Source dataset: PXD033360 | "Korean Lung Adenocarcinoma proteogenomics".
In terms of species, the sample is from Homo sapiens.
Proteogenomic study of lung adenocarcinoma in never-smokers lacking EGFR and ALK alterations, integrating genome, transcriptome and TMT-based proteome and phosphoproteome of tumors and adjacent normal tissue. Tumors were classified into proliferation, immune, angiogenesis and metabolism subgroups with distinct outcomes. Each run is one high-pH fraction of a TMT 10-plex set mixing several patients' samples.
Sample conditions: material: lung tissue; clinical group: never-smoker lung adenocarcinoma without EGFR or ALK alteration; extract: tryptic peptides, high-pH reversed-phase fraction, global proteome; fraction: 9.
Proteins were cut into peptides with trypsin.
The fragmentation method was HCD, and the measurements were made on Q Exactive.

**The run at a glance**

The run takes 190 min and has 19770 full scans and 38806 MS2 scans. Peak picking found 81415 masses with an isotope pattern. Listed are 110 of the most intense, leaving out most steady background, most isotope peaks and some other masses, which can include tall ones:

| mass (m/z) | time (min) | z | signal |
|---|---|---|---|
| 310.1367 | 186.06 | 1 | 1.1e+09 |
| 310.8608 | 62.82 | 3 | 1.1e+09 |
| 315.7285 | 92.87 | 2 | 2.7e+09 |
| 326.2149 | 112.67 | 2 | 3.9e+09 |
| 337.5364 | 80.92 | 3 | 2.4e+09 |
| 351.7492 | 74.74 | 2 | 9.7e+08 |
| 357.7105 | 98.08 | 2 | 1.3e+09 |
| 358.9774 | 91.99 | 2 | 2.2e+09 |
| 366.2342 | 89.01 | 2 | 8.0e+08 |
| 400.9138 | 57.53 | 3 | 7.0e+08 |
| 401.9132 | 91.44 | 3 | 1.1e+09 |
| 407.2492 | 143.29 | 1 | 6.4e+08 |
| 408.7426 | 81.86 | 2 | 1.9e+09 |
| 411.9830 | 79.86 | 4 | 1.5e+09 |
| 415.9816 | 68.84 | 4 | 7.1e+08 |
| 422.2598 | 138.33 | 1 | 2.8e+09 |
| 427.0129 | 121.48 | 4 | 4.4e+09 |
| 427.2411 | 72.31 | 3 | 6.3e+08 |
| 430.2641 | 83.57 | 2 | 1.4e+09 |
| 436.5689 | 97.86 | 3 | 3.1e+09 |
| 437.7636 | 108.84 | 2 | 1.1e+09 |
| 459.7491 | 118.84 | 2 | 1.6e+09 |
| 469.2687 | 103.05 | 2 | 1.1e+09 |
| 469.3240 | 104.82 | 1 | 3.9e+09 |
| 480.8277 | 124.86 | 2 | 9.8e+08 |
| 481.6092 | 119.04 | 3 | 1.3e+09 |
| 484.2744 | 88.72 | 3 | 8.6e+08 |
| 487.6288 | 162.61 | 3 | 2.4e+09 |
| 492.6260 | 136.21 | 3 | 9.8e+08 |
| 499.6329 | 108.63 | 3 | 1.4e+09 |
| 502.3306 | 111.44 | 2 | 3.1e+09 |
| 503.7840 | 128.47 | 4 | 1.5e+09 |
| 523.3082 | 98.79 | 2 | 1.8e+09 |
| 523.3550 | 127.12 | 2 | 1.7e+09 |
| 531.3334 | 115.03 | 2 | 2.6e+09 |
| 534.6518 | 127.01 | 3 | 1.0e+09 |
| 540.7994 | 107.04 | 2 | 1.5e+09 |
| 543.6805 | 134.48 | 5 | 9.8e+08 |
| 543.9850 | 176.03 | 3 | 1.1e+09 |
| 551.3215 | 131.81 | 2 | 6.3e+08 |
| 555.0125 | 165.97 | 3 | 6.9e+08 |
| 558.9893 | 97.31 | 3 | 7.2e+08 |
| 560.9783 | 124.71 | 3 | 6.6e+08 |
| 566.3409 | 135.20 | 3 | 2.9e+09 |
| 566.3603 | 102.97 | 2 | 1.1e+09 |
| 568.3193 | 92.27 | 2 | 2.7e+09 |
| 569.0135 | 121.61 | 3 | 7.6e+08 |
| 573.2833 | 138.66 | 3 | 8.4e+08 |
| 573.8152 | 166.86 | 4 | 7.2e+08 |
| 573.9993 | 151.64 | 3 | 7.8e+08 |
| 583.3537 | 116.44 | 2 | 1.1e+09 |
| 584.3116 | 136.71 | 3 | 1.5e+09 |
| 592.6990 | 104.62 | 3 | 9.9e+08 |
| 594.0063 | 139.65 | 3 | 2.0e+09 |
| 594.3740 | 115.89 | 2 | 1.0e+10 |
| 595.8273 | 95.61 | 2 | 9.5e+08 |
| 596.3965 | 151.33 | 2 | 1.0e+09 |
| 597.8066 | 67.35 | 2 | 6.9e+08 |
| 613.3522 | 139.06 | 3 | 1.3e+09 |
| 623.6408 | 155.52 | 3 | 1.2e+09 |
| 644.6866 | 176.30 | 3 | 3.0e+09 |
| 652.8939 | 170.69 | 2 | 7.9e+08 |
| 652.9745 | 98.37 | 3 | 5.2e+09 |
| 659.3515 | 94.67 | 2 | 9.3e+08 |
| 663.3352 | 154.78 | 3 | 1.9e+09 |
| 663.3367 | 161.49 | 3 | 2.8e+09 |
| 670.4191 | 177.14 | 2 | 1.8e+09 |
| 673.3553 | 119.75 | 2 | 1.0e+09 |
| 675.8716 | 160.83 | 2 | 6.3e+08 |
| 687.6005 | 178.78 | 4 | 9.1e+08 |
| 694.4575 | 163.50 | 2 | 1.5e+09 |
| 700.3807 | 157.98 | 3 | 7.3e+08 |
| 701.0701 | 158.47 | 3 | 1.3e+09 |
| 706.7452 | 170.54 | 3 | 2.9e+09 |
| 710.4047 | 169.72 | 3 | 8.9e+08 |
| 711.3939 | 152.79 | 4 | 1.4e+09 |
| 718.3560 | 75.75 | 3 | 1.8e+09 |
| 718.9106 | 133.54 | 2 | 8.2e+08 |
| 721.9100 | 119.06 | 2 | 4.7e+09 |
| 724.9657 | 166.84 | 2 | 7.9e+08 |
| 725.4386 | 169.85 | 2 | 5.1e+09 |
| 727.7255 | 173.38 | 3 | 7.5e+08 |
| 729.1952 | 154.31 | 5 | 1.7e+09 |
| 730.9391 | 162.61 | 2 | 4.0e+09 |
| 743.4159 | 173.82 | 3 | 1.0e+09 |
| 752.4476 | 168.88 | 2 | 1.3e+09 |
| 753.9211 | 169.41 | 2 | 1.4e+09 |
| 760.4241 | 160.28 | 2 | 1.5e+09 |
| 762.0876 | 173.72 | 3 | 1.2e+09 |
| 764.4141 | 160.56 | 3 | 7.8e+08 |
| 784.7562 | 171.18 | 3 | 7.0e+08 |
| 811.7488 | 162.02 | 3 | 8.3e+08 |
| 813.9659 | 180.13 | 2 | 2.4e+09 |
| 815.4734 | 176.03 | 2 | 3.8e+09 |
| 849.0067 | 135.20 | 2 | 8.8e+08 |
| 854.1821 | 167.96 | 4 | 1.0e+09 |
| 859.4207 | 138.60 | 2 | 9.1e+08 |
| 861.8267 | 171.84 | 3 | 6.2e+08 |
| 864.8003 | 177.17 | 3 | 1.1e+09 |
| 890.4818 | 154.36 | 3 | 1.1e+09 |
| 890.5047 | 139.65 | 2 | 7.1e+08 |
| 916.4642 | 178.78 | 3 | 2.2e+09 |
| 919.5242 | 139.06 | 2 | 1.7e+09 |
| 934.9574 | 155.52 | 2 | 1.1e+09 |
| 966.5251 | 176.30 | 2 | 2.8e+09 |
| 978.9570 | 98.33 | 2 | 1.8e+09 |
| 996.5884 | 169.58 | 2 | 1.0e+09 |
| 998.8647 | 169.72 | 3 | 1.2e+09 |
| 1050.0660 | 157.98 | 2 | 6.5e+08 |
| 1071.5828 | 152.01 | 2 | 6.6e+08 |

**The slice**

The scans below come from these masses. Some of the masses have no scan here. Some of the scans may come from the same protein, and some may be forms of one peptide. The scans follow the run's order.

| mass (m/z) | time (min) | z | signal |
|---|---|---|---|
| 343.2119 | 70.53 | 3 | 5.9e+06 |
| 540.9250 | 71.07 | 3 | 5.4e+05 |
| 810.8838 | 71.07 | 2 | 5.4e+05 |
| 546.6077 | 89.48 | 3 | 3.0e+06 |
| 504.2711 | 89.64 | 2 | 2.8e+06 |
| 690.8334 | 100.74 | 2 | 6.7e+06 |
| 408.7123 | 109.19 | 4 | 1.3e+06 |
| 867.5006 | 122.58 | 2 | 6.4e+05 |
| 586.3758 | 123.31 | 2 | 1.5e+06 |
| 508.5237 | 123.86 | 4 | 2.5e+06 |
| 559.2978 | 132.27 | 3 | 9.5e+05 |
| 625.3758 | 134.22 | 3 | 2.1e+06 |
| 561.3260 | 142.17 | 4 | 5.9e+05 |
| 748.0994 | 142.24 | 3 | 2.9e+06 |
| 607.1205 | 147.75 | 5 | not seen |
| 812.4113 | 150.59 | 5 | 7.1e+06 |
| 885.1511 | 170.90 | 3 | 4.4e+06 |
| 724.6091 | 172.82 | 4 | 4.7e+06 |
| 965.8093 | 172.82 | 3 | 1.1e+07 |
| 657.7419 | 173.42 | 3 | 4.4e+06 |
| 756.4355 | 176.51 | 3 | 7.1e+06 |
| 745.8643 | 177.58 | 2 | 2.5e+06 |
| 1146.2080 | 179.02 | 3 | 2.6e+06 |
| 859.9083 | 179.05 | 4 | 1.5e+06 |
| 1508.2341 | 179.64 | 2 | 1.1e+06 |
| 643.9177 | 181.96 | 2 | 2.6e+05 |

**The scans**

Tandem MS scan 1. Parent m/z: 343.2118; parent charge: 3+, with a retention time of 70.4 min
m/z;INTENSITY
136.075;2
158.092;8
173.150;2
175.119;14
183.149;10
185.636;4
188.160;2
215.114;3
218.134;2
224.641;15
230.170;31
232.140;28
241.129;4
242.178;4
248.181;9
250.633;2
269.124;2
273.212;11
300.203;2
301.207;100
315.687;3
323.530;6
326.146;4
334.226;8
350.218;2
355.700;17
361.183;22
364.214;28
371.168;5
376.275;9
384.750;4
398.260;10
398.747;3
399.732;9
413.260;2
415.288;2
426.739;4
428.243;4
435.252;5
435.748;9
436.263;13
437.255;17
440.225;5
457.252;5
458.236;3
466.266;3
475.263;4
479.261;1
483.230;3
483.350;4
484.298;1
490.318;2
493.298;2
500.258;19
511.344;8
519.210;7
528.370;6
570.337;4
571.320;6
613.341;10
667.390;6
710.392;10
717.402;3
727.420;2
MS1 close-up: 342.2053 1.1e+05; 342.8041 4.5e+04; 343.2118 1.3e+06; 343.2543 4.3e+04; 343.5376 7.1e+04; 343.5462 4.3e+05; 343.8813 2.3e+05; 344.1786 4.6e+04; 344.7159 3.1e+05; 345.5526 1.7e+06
Plausible peptides:
  (+229.16)-APIREGR 0.99
Protein: Torsin-1A-interacting protein 1 (TOR1AIP1, Q5JTV8)
Assigned peaks: 175.119 is y1; 232.140 is y2; 361.183 is y3; 315.687 is y5²⁺; 727.420 is y6; 364.214 is y6²⁺; 301.207 is b1; 398.260 is b2; 511.344 is b3; 334.226 is b4²⁺; 398.747 is b5²⁺; 158.092 is y1-NH3; 215.114 is y2-NH3; 500.258 is y4-NH3; 250.633 is y4-NH3²⁺; 613.341 is y5-NH3; 710.392 is y6-NH3; 355.700 is y6-NH3²⁺; 273.212 is a1; 483.350 is a3; 230.170 is tag ion

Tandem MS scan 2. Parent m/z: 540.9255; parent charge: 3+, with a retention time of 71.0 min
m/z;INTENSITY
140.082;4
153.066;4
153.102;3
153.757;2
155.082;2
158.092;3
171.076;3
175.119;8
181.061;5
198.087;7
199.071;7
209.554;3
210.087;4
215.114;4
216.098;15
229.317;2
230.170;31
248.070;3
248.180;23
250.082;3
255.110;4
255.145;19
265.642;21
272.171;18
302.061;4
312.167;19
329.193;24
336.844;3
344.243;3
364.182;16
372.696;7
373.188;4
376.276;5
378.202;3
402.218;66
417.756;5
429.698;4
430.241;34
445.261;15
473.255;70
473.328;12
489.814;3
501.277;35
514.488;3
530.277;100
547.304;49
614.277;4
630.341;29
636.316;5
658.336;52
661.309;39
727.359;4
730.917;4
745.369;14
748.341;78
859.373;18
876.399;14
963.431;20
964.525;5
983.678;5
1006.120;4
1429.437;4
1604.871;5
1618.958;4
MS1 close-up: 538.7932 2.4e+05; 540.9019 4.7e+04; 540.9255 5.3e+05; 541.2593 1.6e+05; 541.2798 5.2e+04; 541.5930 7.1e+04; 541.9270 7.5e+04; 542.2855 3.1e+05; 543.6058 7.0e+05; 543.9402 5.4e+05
Plausible peptides:
  (+229.16)-GDAGQSQSC(+57.02)ATGPR 0.99
Protein: Ficolin-1 (FCN1, O00602)
Assigned peaks: 175.119 is y1; 272.171 is y2; 329.193 is y3; 430.241 is y4; 501.277 is y5; 661.309 is y6; 748.341 is y7; 876.399 is y8; 963.431 is y9; 402.218 is b2; 473.255 is b3; 530.277 is b4; 658.336 is b5; 745.369 is b6; 158.092 is y1-NH3; 255.145 is y2-NH3; 312.167 is y3-NH3; 859.373 is y8-NH3; 429.698 is y8-H2O²⁺; 727.359 is b6-H2O; 445.261 is a3; 630.341 is a5; 155.082 is internal GP; 198.087 is internal QS-H2O; 216.098 is internal QS; 248.070 is internal SC(+57.02); 230.170 is tag ion

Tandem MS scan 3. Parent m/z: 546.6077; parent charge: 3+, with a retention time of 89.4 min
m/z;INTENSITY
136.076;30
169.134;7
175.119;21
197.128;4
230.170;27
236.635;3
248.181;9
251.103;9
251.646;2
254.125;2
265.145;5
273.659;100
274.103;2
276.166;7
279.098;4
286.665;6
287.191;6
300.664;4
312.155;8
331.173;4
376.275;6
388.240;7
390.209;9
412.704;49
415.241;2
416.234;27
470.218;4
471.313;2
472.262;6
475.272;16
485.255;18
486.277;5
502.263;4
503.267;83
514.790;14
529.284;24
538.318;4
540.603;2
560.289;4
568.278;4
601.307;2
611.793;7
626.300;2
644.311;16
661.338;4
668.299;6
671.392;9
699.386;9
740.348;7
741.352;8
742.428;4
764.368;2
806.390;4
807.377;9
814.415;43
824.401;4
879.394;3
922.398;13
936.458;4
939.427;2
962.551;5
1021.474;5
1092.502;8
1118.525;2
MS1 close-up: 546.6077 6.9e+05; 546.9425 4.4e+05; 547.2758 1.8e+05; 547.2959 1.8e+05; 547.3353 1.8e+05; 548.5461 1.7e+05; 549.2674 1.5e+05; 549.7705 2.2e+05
Plausible peptides:
  (+229.16)-GESPVDYDGGRTR 0.99
Protein: Protein disulfide-isomerase A6 (PDIA6, Q15084)
Assigned peaks: 175.119 is y1; 276.166 is y2; 273.659 is y5²⁺; 661.338 is y6; 331.173 is y6²⁺; 824.401 is y7; 412.704 is y7²⁺; 939.427 is y8; 470.218 is y8²⁺; 568.278 is y10²⁺; 611.793 is y11²⁺; 287.191 is b1; 416.234 is b2; 503.267 is b3; 699.386 is b5; 814.415 is b6; 1092.502 is b8; 415.241 is y3-NH3; 472.262 is y4-NH3; 236.635 is y4-NH3²⁺; 529.284 is y5-NH3; 265.145 is y5-NH3²⁺; 644.311 is y6-NH3; 806.390 is y7-H2O; 807.377 is y7-NH3; 922.398 is y8-NH3; 1021.474 is y9-NH3; 1118.525 is y10-NH3; 485.255 is b3-H2O; 388.240 is a2; 475.272 is a3; 671.392 is a5; 540.603 is precursor-H2O³⁺; 169.134 is internal PV-CO; 197.128 is internal PV; 251.103 is internal DY-CO; 279.098 is internal DY; 312.155 is internal PVD; 136.076 is imm(Y); 230.170 is tag ion

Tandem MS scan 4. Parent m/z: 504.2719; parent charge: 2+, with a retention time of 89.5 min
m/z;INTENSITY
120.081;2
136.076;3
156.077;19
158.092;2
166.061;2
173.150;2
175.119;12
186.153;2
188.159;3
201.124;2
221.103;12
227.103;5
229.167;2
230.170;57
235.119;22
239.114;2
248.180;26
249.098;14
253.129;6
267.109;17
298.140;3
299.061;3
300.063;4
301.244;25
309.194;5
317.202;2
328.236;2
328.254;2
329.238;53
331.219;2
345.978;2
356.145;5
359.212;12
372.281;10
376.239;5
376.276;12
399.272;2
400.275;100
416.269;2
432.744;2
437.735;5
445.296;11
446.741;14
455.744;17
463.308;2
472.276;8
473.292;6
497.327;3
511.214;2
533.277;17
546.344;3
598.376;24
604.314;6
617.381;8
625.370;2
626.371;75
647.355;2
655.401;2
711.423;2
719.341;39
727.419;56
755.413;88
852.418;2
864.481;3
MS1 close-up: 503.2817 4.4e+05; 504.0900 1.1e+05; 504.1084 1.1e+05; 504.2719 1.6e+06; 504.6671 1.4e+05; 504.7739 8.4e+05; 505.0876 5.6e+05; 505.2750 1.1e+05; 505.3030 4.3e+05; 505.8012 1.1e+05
Plausible peptides:
  (+229.16)-VAPEEHP 0.95
Protein: Actin, cytoplasmic 2 (ACTG1, P63261) (or a close relative)
Assigned peaks: 253.129 is y2; 511.214 is y4; 329.238 is b1; 400.275 is b2; 497.327 is b3; 626.371 is b4; 755.413 is b5; 446.741 is b6²⁺; 235.119 is y2-H2O; 437.735 is b6-H2O²⁺; 301.244 is a1; 372.281 is a2; 598.376 is a4; 727.419 is a5; 227.103 is internal PE; 239.114 is internal EH-CO; 249.098 is internal EH-H2O; 267.109 is internal EH; 298.140 is internal APE; 356.145 is internal PEE; 230.170 is tag ion

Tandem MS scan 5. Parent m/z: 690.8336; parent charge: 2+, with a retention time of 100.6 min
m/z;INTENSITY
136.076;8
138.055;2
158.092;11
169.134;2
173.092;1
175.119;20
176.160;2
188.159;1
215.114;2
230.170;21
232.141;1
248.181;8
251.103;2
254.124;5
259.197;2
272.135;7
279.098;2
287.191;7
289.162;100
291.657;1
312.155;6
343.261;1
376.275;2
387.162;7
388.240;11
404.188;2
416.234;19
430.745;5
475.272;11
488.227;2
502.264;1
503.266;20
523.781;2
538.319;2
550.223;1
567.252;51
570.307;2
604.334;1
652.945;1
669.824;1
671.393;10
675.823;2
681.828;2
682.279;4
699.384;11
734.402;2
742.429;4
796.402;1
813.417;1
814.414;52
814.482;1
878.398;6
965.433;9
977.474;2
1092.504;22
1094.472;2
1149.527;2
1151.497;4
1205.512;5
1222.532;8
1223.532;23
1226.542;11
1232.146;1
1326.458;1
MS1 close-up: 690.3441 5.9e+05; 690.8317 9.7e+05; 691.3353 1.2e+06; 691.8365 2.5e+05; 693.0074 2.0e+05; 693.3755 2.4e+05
Compared with scan 3, this peptide measures about 257.15 Da lighter. Recurring here: scan 3's b1, b2, b3, b5, b6, b8 and y1. Shifted by that mass: that scan's y6 to 404.188 (y4 here), y7 to 567.252 (y5 here), y8 to 682.279 (y6 here).
Plausible peptides:
  (+229.16)-GESPVDYDGGR 0.99
Protein: Protein disulfide-isomerase A6 (PDIA6, Q15084)
Assigned peaks: 175.119 is y1; 232.141 is y2; 289.162 is y3; 404.188 is y4; 567.252 is y5; 682.279 is y6; 878.398 is y8; 965.433 is y9; 1094.472 is y10; 287.191 is b1; 416.234 is b2; 503.266 is b3; 699.384 is b5; 814.414 is b6; 977.474 is b7; 1092.504 is b8; 1149.527 is b9; 158.092 is y1-NH3; 215.114 is y2-NH3; 272.135 is y3-NH3; 387.162 is y4-NH3; 550.223 is y5-NH3; 796.402 is b6-H2O; 259.197 is a1; 388.240 is a2; 475.272 is a3; 671.393 is a5; 681.828 is precursor-H2O²⁺; 251.103 is internal DY-CO; 279.098 is internal DY; 312.155 is internal PVD; 136.076 is imm(Y); 230.170 is tag ion

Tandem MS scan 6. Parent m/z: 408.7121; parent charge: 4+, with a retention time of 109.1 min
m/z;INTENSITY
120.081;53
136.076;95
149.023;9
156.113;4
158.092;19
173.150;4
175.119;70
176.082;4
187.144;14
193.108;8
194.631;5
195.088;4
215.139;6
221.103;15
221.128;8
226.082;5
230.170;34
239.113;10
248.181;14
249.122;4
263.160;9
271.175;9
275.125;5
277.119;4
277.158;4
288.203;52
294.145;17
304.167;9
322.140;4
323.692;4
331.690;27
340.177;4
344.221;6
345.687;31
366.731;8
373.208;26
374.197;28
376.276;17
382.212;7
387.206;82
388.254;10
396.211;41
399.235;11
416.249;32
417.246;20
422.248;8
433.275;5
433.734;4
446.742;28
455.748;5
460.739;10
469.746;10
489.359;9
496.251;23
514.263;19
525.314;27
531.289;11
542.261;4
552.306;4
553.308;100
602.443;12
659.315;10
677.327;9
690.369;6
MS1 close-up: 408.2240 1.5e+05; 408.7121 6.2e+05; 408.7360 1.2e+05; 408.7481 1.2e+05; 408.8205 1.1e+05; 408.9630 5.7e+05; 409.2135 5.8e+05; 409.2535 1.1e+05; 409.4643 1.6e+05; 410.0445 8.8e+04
Plausible peptides:
  (+229.16)-WHHTFYNELR 0.99
Protein: Actin, cytoplasmic 2 (ACTG1, P63261) (or a close relative)
Assigned peaks: 175.119 is y1; 288.203 is y2; 417.246 is y3; 531.289 is y4; 416.249 is b1; 553.308 is b2; 277.158 is b2²⁺; 690.369 is b3; 345.687 is b3²⁺; 396.211 is b4²⁺; 469.746 is b5²⁺; 158.092 is y1-NH3; 271.175 is y2-NH3; 399.235 is y3-H2O; 514.263 is y4-NH3; 677.327 is y5-NH3; 387.206 is b4-H2O²⁺; 460.739 is b5-H2O²⁺; 388.254 is a1; 525.314 is a2; 221.103 is internal HT-H2O; 221.128 is internal TF-CO; 239.113 is internal HT; 249.122 is internal TF; 275.125 is internal HH; 120.081 is imm(F); 136.076 is imm(Y); 230.170 is tag ion

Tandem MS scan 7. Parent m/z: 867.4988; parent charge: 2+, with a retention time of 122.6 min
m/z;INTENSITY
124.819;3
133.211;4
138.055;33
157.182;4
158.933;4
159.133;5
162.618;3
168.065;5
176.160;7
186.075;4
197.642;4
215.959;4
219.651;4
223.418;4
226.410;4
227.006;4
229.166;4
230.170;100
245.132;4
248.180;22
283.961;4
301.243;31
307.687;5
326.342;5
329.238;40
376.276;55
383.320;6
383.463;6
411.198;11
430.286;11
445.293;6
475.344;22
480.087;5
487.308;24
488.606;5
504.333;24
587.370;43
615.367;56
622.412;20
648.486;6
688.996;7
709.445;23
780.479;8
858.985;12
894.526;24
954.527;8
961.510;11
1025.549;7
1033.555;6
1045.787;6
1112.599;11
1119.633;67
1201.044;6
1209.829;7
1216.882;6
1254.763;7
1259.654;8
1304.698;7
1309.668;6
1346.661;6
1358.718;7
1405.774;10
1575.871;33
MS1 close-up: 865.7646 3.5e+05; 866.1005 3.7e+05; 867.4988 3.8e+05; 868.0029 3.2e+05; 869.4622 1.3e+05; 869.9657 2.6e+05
Plausible peptides:
  (+229.16)-VTGQPQNASFVK(+229.16) 0.99
Protein: Torsin-1A-interacting protein 1 (TOR1AIP1, Q5JTV8)
Assigned peaks: 376.276 is y1; 475.344 is y2; 622.412 is y3; 709.445 is y4; 780.479 is y5; 894.526 is y6; 1119.633 is y8; 1304.698 is y10; 1405.774 is y11; 329.238 is b1; 430.286 is b2; 487.308 is b3; 615.367 is b4; 954.527 is b7; 1025.549 is b8; 1112.599 is b9; 1259.654 is b10; 1358.718 is b11; 301.243 is a1; 587.370 is a4; 858.985 is precursor-NH3²⁺; 411.198 is internal GQPQ; 230.170 is tag ion

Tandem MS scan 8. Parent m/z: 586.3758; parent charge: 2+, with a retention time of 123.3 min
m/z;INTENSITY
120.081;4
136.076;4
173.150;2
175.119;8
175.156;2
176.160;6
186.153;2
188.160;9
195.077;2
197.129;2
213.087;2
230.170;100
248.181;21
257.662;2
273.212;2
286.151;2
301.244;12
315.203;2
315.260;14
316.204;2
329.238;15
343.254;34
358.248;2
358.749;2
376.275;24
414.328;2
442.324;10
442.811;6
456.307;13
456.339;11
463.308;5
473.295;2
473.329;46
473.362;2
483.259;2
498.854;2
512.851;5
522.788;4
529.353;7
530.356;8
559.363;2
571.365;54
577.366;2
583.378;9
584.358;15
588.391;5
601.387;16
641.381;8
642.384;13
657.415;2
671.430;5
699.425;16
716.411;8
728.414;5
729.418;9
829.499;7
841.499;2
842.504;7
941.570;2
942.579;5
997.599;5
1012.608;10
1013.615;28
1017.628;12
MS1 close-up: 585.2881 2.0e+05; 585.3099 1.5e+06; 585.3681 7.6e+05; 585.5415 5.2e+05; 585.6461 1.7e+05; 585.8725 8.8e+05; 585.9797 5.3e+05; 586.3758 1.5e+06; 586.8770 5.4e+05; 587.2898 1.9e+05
Plausible peptides:
  (+229.16)-IIDAGPK(+229.16) 0.99
Protein: Histone-lysine N-methyltransferase, H3 lysine-36 specific (NSD1, Q96L73) (or a close relative)
Assigned peaks: 376.275 is y1; 473.329 is y2; 530.356 is y3; 601.387 is y4; 716.411 is y5; 829.499 is y6; 343.254 is b1; 456.339 is b2; 571.365 is b3; 699.425 is b5; 583.378 is y4-H2O; 584.358 is y4-NH3; 315.260 is a1; 671.430 is a5; 577.366 is precursor-H2O²⁺; 230.170 is tag ion

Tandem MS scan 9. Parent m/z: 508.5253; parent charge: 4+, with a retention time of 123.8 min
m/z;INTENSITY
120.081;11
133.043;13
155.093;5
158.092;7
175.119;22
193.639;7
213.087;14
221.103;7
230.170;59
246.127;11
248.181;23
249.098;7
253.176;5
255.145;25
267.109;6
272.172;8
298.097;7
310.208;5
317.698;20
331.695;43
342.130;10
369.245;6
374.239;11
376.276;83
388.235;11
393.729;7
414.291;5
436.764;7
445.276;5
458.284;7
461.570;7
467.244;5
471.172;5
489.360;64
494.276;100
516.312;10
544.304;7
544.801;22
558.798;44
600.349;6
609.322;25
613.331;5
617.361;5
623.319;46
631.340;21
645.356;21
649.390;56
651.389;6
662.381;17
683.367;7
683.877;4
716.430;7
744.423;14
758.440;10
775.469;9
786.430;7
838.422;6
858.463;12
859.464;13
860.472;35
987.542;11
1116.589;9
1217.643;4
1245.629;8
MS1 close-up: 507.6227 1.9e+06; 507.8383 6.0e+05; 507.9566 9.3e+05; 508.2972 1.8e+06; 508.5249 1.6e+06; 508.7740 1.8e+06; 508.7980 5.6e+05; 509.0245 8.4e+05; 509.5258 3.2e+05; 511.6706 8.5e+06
Plausible peptides:
  (+229.16)-RFEIPDEEHC(+57.02)LK(+229.16) 0.99
Protein: Inositol polyphosphate 5-phosphatase OCRL (OCRL, Q01968)
Assigned peaks: 376.276 is y1; 489.360 is y2; 649.390 is y3; 393.729 is y4²⁺; 193.639 is b1²⁺; 662.381 is b3; 331.695 is b3²⁺; 775.469 is b4; 388.235 is b4²⁺; 436.764 is b5²⁺; 987.542 is b6; 494.276 is b6²⁺; 1116.589 is b7; 558.798 is b7²⁺; 1245.629 is b8; 623.319 is b8²⁺; 461.570 is b9³⁺; 516.312 is b2-NH3; 645.356 is b3-NH3; 758.440 is b4-NH3; 1217.643 is a8; 213.087 is internal PD; 249.098 is internal EH-H2O; 267.109 is internal EH; 298.097 is internal HC(+57.02); 342.130 is internal PDE; 471.172 is internal PDEE; 120.081 is imm(F); 133.043 is imm(C(cam)); 230.170 is tag ion

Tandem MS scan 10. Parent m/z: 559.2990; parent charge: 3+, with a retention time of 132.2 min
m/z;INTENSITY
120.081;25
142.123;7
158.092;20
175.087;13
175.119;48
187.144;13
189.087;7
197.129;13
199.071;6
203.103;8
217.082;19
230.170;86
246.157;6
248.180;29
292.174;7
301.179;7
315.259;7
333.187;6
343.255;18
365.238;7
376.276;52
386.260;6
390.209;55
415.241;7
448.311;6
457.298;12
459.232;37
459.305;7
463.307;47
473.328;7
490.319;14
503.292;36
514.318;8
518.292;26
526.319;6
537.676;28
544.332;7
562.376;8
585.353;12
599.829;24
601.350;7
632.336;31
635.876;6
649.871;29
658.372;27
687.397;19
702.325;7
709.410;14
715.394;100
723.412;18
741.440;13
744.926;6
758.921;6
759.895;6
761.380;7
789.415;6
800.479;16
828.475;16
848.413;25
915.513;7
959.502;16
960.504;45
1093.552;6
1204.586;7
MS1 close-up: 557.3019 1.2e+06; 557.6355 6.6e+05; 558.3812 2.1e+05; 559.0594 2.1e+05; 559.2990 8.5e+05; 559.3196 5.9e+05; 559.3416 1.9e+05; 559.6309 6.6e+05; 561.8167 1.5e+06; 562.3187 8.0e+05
Plausible peptides:
  (+229.16)-LNSGGGLSEELGSAR 0.99
Protein: Histone-lysine N-methyltransferase EHMT2 (EHMT2, Q96KQ7)
Assigned peaks: 175.119 is y1; 246.157 is y2; 333.187 is y3; 390.209 is y4; 503.292 is y5; 632.336 is y6; 761.380 is y7; 848.413 is y8; 343.255 is b1; 457.298 is b2; 544.332 is b3; 601.350 is b4; 658.372 is b5; 715.394 is b6; 828.475 is b7; 915.513 is b8; 158.092 is y1-NH3; 526.319 is b3-H2O; 315.259 is a1; 687.397 is a6; 800.479 is a7; 230.170 is tag ion

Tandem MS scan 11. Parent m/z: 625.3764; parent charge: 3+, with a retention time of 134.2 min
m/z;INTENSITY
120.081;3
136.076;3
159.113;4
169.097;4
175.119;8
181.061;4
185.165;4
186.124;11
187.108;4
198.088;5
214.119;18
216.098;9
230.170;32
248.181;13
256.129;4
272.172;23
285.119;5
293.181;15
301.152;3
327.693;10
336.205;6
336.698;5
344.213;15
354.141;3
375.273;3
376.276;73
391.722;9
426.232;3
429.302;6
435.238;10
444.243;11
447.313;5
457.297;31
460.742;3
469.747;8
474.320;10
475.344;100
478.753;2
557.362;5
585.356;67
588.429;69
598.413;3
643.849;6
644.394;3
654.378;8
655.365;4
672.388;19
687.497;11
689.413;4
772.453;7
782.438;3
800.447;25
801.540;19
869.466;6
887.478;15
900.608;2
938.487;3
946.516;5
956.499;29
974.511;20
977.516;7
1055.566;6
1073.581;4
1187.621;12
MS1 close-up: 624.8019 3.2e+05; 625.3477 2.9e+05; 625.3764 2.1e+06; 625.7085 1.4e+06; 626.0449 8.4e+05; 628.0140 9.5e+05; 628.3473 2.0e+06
Plausible peptides:
  (+229.16)-NLQSQSSVNVIVK(+229.16) 0.99
Protein: Dyslexia-associated protein KIAA0319-like protein (KIAA0319L, Q8IZA0)
Assigned peaks: 376.276 is y1; 475.344 is y2; 588.429 is y3; 687.497 is y4; 801.540 is y5; 900.608 is y6; 344.213 is b1; 457.297 is b2; 585.356 is b3; 672.388 is b4; 800.447 is b5; 887.478 is b6; 974.511 is b7; 1073.581 is b8; 1187.621 is b9; 654.378 is b4-H2O; 655.365 is b4-NH3; 782.438 is b5-H2O; 869.466 is b6-H2O; 956.499 is b7-H2O; 1055.566 is b8-H2O; 429.302 is a2; 557.362 is a3; 644.394 is a4; 772.453 is a5; 946.516 is a7; 159.113 is internal SV-CO; 169.097 is internal SV-H2O; 186.124 is internal VN-CO; 187.108 is internal SV; 198.088 is internal QS-H2O; 214.119 is internal VN; 216.098 is internal QS; 301.152 is internal SVN; 230.170 is tag ion

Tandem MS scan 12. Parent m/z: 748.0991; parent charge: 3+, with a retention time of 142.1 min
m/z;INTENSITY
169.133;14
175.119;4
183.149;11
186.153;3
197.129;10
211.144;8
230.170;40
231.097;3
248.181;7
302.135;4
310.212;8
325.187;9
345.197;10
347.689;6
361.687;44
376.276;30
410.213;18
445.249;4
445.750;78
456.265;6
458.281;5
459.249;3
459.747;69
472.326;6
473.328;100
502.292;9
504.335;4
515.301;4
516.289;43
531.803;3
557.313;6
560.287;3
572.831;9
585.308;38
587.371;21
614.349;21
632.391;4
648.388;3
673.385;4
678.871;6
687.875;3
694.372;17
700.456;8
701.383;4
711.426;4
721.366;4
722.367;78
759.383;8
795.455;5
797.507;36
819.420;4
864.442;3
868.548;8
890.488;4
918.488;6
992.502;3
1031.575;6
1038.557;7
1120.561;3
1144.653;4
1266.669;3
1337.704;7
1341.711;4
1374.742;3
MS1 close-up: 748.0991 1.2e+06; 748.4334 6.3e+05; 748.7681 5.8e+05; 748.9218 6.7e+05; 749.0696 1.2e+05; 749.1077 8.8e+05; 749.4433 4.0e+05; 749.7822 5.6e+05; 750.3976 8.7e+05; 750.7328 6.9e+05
Plausible peptides:
  (+229.16)-PEEHPVLLTEAPLNPK(+229.16) 0.99
Protein: Actin, cytoplasmic 2 (ACTG1, P63261) (or a close relative)
Assigned peaks: 376.276 is y1; 473.328 is y2; 587.371 is y3; 700.456 is y4; 797.507 is y5; 868.548 is y6; 456.265 is b2; 585.308 is b3; 722.367 is b4; 361.687 is b4²⁺; 819.420 is b5; 410.213 is b5²⁺; 918.488 is b6; 459.747 is b6²⁺; 1031.575 is b7; 516.289 is b7²⁺; 1144.653 is b8; 572.831 is b8²⁺; 1374.742 is b10; 687.875 is b10²⁺; 614.349 is b9-H2O²⁺; 678.871 is b10-H2O²⁺; 557.313 is a3; 694.372 is a4; 890.488 is a6; 169.133 is internal PV-CO; 183.149 is internal PL-CO; 197.129 is internal PV; 211.144 is internal PL; 231.097 is internal TE; 302.135 is internal TEA; 310.212 is internal PVL; 325.187 is internal PLN; 230.170 is tag ion

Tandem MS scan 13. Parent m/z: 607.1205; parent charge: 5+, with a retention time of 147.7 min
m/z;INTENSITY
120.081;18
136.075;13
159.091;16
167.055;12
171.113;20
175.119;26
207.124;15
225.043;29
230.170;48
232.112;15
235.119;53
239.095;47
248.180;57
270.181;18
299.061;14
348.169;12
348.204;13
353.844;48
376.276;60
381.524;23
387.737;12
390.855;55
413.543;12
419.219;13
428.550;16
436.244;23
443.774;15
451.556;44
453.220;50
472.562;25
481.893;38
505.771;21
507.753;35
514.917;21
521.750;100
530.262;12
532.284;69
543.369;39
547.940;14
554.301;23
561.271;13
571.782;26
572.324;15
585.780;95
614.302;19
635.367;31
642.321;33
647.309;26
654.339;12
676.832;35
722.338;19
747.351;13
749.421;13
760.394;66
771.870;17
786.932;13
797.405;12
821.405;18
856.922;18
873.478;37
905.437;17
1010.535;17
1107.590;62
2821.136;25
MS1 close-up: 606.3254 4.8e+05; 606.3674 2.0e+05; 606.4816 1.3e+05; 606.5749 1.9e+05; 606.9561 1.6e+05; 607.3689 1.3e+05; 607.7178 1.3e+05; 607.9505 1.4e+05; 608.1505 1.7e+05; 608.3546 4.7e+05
Plausible peptides:
  (+229.16)-RTC(+57.02)EEHQLC(+57.02)VVAVLPHILDTGAAGR 0.99
Protein: Protein disulfide-isomerase A6 (PDIA6, Q15084)
Assigned peaks: 175.119 is y1; 532.284 is y6; 647.309 is y7; 760.394 is y8; 873.478 is y9; 1010.535 is y10; 505.771 is y10²⁺; 1107.590 is y11; 554.301 is y11²⁺; 905.437 is b5; 453.220 is b5²⁺; 521.750 is b6²⁺; 348.169 is b6³⁺; 585.780 is b7²⁺; 390.855 is b7³⁺; 642.321 is b8²⁺; 428.550 is b8³⁺; 722.338 is b9²⁺; 481.893 is b9³⁺; 771.870 is b10²⁺; 514.917 is b10³⁺; 821.405 is b11²⁺; 547.940 is b11³⁺; 856.922 is b12²⁺; 171.113 is internal VA; 207.124 is internal PH-CO; 235.119 is internal PH; 270.181 is internal VVA; 348.204 is internal LPH; 230.170 is tag ion

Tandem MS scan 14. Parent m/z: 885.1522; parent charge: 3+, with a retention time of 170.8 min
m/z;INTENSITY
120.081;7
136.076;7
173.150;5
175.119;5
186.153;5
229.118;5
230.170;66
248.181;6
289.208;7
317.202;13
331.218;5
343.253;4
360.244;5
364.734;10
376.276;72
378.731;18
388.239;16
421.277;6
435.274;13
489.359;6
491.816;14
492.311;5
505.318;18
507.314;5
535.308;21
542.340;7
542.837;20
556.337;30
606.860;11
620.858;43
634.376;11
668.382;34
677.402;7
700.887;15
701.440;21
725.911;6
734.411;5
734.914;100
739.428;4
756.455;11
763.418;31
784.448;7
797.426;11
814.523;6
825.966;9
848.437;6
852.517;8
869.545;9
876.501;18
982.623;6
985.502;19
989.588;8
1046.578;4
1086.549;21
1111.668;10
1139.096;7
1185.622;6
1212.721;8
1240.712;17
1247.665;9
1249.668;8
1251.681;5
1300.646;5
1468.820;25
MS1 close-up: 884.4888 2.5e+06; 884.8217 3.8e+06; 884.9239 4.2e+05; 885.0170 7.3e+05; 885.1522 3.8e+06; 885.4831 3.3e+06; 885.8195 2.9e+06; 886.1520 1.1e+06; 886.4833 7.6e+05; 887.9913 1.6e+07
Plausible peptides:
  (+229.16)-RIQEIIEQ(+0.98)LDVTTSEYEK(+229.16) 0.99
Protein: 60 kDa heat shock protein, mitochondrial (HSPD1, P10809)
Assigned peaks: 376.276 is y1; 505.318 is y2; 668.382 is y3; 797.426 is y4; 985.502 is y6; 1086.549 is y7; 1185.622 is y8; 1300.646 is y9; 756.455 is b4; 378.731 is b4²⁺; 869.545 is b5; 435.274 is b5²⁺; 982.623 is b6; 491.816 is b6²⁺; 1111.668 is b7; 556.337 is b7²⁺; 1240.712 is b8; 620.858 is b8²⁺; 677.402 is b9²⁺; 1468.820 is b10; 734.914 is b10²⁺; 784.448 is b11²⁺; 739.428 is b4-NH3; 852.517 is b5-NH3; 725.911 is b10-H2O²⁺; 825.966 is b12-H2O²⁺; 1212.721 is a8; 229.118 is internal LD; 136.076 is imm(Y); 230.170 is tag ion

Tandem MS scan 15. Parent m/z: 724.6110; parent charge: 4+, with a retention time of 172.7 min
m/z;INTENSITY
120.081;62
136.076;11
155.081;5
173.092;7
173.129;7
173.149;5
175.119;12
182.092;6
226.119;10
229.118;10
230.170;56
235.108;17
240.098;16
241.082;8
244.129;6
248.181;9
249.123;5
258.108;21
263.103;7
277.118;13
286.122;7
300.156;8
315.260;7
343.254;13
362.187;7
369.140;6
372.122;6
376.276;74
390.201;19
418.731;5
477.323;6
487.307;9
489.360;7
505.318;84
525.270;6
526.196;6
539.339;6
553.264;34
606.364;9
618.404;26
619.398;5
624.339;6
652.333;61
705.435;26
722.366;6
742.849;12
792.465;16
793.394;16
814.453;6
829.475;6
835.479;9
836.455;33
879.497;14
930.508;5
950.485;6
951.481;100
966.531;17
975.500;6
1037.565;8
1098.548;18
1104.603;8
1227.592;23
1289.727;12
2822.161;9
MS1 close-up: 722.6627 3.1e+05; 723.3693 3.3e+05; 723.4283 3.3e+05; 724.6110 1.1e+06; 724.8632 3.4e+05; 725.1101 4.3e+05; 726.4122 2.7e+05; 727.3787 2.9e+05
Plausible peptides:
  (+229.16)-C(+57.02)YVALDFEQEMATAASSSSLEK(+229.16) 0.99
Protein: Actin, cytoplasmic 2 (ACTG1, P63261) (or a close relative)
Assigned peaks: 376.276 is y1; 505.318 is y2; 618.404 is y3; 705.435 is y4; 792.465 is y5; 879.497 is y6; 966.531 is y7; 1037.565 is y8; 390.201 is b1; 553.264 is b2; 652.333 is b3; 836.455 is b5; 951.481 is b6; 1098.548 is b7; 1227.592 is b8; 487.307 is y2-H2O; 525.270 is a2; 624.339 is a3; 155.081 is internal AT-H2O; 173.092 is internal AT; 226.119 is internal ATA-H2O; 229.118 is internal LD; 235.108 is internal DF-CO; 240.098 is internal EQ-H2O; 244.129 is internal ATA; 249.123 is internal FE-CO; 258.108 is internal EQ; 263.103 is internal DF; 277.118 is internal FE; 300.156 is internal ALD; 120.081 is imm(F); 136.076 is imm(Y); 230.170 is tag ion

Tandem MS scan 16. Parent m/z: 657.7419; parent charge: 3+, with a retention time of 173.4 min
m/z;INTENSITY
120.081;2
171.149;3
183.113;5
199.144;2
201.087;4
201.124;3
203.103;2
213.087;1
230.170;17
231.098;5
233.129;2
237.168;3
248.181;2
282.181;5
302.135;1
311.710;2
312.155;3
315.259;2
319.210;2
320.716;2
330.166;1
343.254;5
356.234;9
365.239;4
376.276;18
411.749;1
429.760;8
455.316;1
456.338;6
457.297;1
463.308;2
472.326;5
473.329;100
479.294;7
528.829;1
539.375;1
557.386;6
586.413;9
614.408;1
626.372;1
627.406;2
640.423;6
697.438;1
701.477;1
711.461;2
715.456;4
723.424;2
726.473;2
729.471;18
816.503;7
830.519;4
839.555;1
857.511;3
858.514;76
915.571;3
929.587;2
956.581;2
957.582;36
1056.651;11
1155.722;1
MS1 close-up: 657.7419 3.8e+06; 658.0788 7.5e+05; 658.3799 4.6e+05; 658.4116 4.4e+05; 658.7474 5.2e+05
Plausible peptides:
  (+229.16)-LLTTAEVVVTEIPK(+229.16) 0.99
Protein: 60 kDa heat shock protein, mitochondrial (HSPD1, P10809)
Assigned peaks: 376.276 is y1; 473.329 is y2; 237.168 is y2²⁺; 586.413 is y3; 715.456 is y4; 816.503 is y5; 915.571 is y6; 343.254 is b1; 456.338 is b2; 557.386 is b3; 729.471 is b5; 858.514 is b6; 957.582 is b7; 1056.651 is b8; 1155.722 is b9; 455.316 is y2-H2O; 539.375 is b3-H2O; 640.423 is b4-H2O; 711.461 is b5-H2O; 315.259 is a1; 701.477 is a5; 830.519 is a6; 929.587 is a7; 171.149 is internal VV-CO; 183.113 is internal VT-H2O; 199.144 is internal VV; 201.087 is internal AE; 201.124 is internal VT; 203.103 is internal TT; 213.087 is internal TE-H2O; 231.098 is internal TE; 302.135 is internal TAE; 312.155 is internal VTE-H2O; 330.166 is internal VTE; 230.170 is tag ion

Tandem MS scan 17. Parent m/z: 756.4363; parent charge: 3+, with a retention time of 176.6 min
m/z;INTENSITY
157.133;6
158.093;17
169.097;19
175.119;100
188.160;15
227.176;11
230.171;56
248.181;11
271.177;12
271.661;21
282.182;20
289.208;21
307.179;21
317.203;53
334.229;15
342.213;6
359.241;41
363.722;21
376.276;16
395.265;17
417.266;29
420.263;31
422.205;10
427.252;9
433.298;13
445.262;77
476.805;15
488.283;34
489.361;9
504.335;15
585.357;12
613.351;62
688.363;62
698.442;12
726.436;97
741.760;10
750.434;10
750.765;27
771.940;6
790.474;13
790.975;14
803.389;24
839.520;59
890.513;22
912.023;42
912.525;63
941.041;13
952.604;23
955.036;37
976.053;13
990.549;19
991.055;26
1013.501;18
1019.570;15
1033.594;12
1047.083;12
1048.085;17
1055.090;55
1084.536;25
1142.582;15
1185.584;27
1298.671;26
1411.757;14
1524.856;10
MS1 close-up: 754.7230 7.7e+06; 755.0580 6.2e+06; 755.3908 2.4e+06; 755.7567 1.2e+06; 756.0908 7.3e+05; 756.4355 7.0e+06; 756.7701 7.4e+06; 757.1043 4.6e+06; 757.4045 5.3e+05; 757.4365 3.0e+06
Plausible peptides:
  (+229.16)-SQPAILLLTAARDAEEALR 0.99
Protein: Torsin-1A-interacting protein 1 (TOR1AIP1, Q5JTV8)
Assigned peaks: 175.119 is y1; 359.241 is y3; 488.283 is y4; 688.363 is y6; 803.389 is y7; 912.023 is y17²⁺; 976.053 is y18²⁺; 317.203 is b1; 445.262 is b2; 613.351 is b4; 726.436 is b5; 839.520 is b6; 952.604 is b7; 790.474 is b13²⁺; 890.513 is b15²⁺; 955.036 is b16²⁺; 990.549 is b17²⁺; 158.093 is y1-NH3; 271.177 is y2-NH3; 342.213 is y3-NH3; 1013.501 is y9-NH3; 1084.536 is y10-NH3; 1185.584 is y11-NH3; 1298.671 is y12-NH3; 1411.757 is y13-NH3; 427.252 is b2-H2O; 289.208 is a1; 417.266 is a2; 585.357 is a4; 698.442 is a5; 750.434 is precursor-H2O³⁺; 750.765 is precursor-NH3³⁺; 169.097 is internal PA; 227.176 is internal IL; 282.182 is internal PAI; 395.265 is internal PAIL; 230.171 is tag ion; 790.975 is b13²⁺ M+1; 912.525 is y17²⁺ M+1; 991.055 is b17²⁺ M+1

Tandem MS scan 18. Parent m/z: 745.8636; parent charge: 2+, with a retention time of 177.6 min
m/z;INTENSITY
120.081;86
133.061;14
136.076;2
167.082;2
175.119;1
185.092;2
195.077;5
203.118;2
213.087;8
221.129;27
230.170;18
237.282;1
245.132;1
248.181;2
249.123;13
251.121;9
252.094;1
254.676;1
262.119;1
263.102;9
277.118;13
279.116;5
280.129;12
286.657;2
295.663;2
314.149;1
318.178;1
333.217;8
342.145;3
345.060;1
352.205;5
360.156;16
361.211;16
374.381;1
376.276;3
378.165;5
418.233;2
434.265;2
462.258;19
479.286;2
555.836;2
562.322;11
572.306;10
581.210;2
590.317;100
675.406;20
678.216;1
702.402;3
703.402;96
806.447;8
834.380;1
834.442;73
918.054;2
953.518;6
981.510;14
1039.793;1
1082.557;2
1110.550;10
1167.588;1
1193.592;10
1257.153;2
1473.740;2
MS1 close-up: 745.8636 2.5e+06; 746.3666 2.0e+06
Plausible peptides:
  (+229.16)-MTQIMFETFN 0.99
Protein: Actin, cytoplasmic 2 (ACTG1, P63261) (or a close relative)
Assigned peaks: 133.061 is y1; 280.129 is y2; 361.211 is b1; 462.258 is b2; 590.317 is b3; 703.402 is b4; 834.442 is b5; 981.510 is b6; 1110.550 is b7; 262.119 is y2-H2O; 263.102 is y2-NH3; 572.306 is b3-H2O; 1193.592 is b8-H2O; 333.217 is a1; 434.265 is a2; 562.322 is a3; 675.406 is a4; 806.447 is a5; 953.518 is a6; 1082.557 is a7; 221.129 is internal TF-CO; 245.132 is internal IM; 249.123 is internal TF; 251.121 is internal MF-CO; 277.118 is internal FE; 279.116 is internal MF; 360.156 is internal FET-H2O; 378.165 is internal FET; 120.081 is imm(F); 230.170 is tag ion

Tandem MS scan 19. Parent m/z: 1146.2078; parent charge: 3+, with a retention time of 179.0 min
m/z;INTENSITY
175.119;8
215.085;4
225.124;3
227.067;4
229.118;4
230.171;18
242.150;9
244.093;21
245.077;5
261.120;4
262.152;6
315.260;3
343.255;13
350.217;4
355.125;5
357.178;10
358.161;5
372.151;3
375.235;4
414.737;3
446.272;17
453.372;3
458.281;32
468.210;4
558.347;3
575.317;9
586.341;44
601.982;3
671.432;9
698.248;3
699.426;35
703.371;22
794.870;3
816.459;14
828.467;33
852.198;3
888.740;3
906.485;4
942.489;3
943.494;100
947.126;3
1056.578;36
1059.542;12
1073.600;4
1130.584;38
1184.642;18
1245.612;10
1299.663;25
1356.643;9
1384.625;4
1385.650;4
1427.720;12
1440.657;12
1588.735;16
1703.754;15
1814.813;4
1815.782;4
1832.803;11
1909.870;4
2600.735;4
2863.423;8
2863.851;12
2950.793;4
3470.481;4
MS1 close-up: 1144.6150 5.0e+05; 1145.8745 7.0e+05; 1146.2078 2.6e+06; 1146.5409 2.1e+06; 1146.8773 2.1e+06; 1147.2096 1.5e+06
Plausible peptides:
  (+229.16)-IDQIEDLQDQLEDM(+15.99)MEDANEIQEALSR 0.55
  (+229.16)-IDQIEDLQDQLEDMM(+15.99)EDANEIQEALSR 0.45
Too few site-determining ions to place the modification firmly.
Protein: Charged multivesicular body protein 5 (CHMP5, Q9NZZ3)
Assigned peaks (first sequence): 175.119 is y1; 262.152 is y2; 375.235 is y3; 446.272 is y4; 575.317 is y5; 703.371 is y6; 816.459 is y7; 1059.542 is y9; 1130.584 is y10; 1245.612 is y11; 343.255 is b1; 458.281 is b2; 586.341 is b3; 699.426 is b4; 828.467 is b5; 943.494 is b6; 1056.578 is b7; 1184.642 is b8; 1299.663 is b9; 1427.720 is b10; 1356.643 is y12-H2O; 1588.735 is y14-CH4SO; 1703.754 is y15-CH4SO; 1832.803 is y16-CH4SO; 315.260 is a1; 558.347 is a3; 671.432 is a4; 227.067 is internal ED-H2O; 229.118 is internal DL; 242.150 is internal QI; 244.093 is internal DQ; 245.077 is internal ED; 357.178 is internal DQI; 358.161 is internal IED; 372.151 is internal QDQ; 230.171 is tag ion

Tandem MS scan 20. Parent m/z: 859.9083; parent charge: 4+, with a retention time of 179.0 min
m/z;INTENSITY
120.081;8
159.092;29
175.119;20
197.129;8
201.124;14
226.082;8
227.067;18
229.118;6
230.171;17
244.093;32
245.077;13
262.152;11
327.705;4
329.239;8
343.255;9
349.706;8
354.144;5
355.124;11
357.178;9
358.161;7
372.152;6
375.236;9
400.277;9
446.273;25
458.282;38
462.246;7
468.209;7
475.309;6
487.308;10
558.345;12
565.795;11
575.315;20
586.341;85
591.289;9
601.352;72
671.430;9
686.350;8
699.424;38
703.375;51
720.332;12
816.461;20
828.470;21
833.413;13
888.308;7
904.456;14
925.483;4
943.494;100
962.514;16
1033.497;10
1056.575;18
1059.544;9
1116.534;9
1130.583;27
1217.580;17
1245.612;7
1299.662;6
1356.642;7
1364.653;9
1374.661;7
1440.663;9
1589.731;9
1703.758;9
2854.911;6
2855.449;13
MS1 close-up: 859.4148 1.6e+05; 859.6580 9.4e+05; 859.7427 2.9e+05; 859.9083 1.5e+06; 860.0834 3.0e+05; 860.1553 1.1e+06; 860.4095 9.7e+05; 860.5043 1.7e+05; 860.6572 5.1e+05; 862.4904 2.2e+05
Plausible peptides:
  (+229.16)-IDQIEDLQDQLEDMM(+15.99)EDANEIQEALSR 0.50
  (+229.16)-IDQIEDLQDQLEDM(+15.99)MEDANEIQEALSR 0.40
Too few site-determining ions to place the modification firmly.
Protein: Charged multivesicular body protein 5 (CHMP5, Q9NZZ3)
Assigned peaks (first sequence): 175.119 is y1; 262.152 is y2; 375.236 is y3; 446.273 is y4; 575.315 is y5; 703.375 is y6; 816.461 is y7; 1059.544 is y9; 1130.583 is y10; 565.795 is y10²⁺; 1245.612 is y11; 1374.661 is y12; 343.255 is b1; 458.282 is b2; 586.341 is b3; 699.424 is b4; 828.470 is b5; 943.494 is b6; 1056.575 is b7; 1299.662 is b9; 686.350 is y6-NH3; 1356.642 is y12-H2O; 1703.758 is y15-CH4SO; 925.483 is b6-H2O; 558.345 is a3; 671.430 is a4; 201.124 is internal LS; 227.067 is internal ED-H2O; 229.118 is internal DL; 244.093 is internal DQ; 245.077 is internal ED; 357.178 is internal DQI; 358.161 is internal IED; 372.152 is internal QDQ; 230.171 is tag ion

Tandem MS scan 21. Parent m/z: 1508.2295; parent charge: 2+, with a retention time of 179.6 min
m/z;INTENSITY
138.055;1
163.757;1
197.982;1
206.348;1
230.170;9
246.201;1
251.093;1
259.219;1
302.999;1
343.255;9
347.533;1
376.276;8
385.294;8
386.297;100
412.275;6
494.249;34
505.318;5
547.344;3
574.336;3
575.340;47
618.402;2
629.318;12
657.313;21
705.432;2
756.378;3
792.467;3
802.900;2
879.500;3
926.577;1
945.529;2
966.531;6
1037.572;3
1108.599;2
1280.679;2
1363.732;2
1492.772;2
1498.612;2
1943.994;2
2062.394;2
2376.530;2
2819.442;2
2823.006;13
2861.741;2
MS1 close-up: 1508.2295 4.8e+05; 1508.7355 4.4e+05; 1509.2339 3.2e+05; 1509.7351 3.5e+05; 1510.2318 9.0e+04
Compared with scan 15, this peptide measures about 120.03 Da heavier. Recurring here: that scan's y1, y2, y3, y4, y5, y6, y7 and y8.
Plausible peptides:
  (+229.16)-LC(+47.98)YVALDFEQEM(+15.99)ATAASSSSLEK(+229.16) 0.90
Protein: Actin, cytoplasmic 2 (ACTG1, P63261) (or a close relative)
Assigned peaks: 376.276 is y1; 505.318 is y2; 618.402 is y3; 705.432 is y4; 792.467 is y5; 879.500 is y6; 966.531 is y7; 1037.572 is y8; 1108.599 is y9; 1280.679 is y11; 343.255 is b1; 494.249 is b2; 657.313 is b3; 756.378 is b4; 1363.732 is y12-CH4SO; 1492.772 is y13-CH4SO; 629.318 is a3; 230.170 is tag ion

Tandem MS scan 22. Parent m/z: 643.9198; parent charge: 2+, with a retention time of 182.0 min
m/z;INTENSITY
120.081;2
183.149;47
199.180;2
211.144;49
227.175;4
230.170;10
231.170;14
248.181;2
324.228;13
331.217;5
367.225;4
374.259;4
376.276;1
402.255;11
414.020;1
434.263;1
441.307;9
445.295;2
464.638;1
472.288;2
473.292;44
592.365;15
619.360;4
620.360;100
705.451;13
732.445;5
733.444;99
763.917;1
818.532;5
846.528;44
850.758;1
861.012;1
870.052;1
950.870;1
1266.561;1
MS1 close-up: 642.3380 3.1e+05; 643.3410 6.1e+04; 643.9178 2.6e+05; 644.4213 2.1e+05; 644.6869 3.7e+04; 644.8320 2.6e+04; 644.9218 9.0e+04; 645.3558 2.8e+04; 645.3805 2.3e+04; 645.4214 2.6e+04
Plausible peptides:
  (+229.16)-TAAFLIPLLV 0.99
Protein: Probable ATP-dependent RNA helicase DDX23 (DDX23, Q9BUQ8)
Assigned peaks: 231.170 is y2; 441.307 is y4; 331.217 is b1; 402.255 is b2; 473.292 is b3; 620.360 is b4; 733.444 is b5; 846.528 is b6; 374.259 is a2; 445.295 is a3; 592.365 is a4; 705.451 is a5; 818.532 is a6; 183.149 is internal IP-CO; 199.180 is internal LI-CO; 211.144 is internal IP; 227.175 is internal LI; 324.228 is internal LIP; 120.081 is imm(F); 230.170 is tag ion

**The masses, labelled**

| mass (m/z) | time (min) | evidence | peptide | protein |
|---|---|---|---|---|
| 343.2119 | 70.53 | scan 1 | (+229.16)-APIREGR | TOR1AIP1 |
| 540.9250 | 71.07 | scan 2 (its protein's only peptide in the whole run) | (+229.16)-GDAGQSQSC(+57.02)ATGPR | FCN1 (rests on one peptide) |
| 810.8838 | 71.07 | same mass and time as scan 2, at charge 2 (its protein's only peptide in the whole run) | (+229.16)-GDAGQSQSC(+57.02)ATGPR | FCN1 (rests on one peptide) |
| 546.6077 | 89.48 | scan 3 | (+229.16)-GESPVDYDGGRTR | PDIA6 |
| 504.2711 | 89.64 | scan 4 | (+229.16)-VAPEEHP | ACTG1 (or a close relative) |
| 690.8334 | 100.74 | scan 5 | (+229.16)-GESPVDYDGGR | PDIA6 |
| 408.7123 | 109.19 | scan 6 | (+229.16)-WHHTFYNELR | ACTG1 (or a close relative) |
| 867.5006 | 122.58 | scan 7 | (+229.16)-VTGQPQNASFVK(+229.16) | TOR1AIP1 |
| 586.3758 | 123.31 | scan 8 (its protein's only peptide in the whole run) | (+229.16)-IIDAGPK(+229.16) | NSD1 (or a close relative) (rests on one peptide) |
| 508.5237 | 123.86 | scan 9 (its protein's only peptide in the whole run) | (+229.16)-RFEIPDEEHC(+57.02)LK(+229.16) | OCRL (rests on one peptide) |
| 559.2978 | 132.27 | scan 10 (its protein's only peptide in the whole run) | (+229.16)-LNSGGGLSEELGSAR | EHMT2 (rests on one peptide) |
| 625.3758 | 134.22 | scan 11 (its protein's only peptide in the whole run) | (+229.16)-NLQSQSSVNVIVK(+229.16) | KIAA0319L (rests on one peptide) |
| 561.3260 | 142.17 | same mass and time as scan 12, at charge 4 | (+229.16)-PEEHPVLLTEAPLNPK(+229.16) | ACTG1 (or a close relative) |
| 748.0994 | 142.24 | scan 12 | (+229.16)-PEEHPVLLTEAPLNPK(+229.16) | ACTG1 (or a close relative) |
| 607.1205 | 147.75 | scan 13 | (+229.16)-RTC(+57.02)EEHQLC(+57.02)VVAVLPHILDTGAAGR | PDIA6 |
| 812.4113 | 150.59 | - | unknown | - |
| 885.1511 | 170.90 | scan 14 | (+229.16)-RIQEIIEQ(+0.98)LDVTTSEYEK(+229.16) | HSPD1 |
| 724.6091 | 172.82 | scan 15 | (+229.16)-C(+57.02)YVALDFEQEMATAASSSSLEK(+229.16) | ACTG1 (or a close relative) |
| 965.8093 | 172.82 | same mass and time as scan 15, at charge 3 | (+229.16)-C(+57.02)YVALDFEQEMATAASSSSLEK(+229.16) | ACTG1 (or a close relative) |
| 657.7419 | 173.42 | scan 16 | (+229.16)-LLTTAEVVVTEIPK(+229.16) | HSPD1 |
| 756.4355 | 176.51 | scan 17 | (+229.16)-SQPAILLLTAARDAEEALR | TOR1AIP1 |
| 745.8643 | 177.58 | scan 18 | (+229.16)-MTQIMFETFN | ACTG1 (or a close relative) |
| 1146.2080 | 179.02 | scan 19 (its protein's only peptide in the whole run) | (+229.16)-IDQIEDLQDQLEDM(+15.99)MEDANEIQEALSR (site uncertain) | CHMP5 (rests on one peptide) |
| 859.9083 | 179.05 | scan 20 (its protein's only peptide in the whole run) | (+229.16)-IDQIEDLQDQLEDMM(+15.99)EDANEIQEALSR (site uncertain) | CHMP5 (rests on one peptide) |
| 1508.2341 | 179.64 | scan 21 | (+229.16)-LC(+47.98)YVALDFEQEM(+15.99)ATAASSSSLEK(+229.16) | ACTG1 (or a close relative) |
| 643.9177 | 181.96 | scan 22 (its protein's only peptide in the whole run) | (+229.16)-TAAFLIPLLV | DDX23 (rests on one peptide) |

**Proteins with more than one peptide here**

- Scans 1, 7 and 17: 3 peptides of Torsin-1A-interacting protein 1 (TOR1AIP1, Q5JTV8). These scans cover residues 23-29, 323-334 and 405-423 of its 583 residues.
- Scans 3, 5 and 13: 3 peptides of Protein disulfide-isomerase A6 (PDIA6, Q15084). These scans cover residues 246-258 and 289-313 of its 440 residues.
- Scans 4, 6, 12, 15, 18 and 21: 6 peptides of Actin, cytoplasmic 2 (ACTG1, P63261). These scans cover residues 86-113, 119-128 and 216-238 of its 375 residues. Each could also come from a close relative.
- Scans 14 and 16: 2 peptides of 60 kDa heat shock protein, mitochondrial (HSPD1, P10809). These scans cover residues 370-387 and 538-551 of its 573 residues.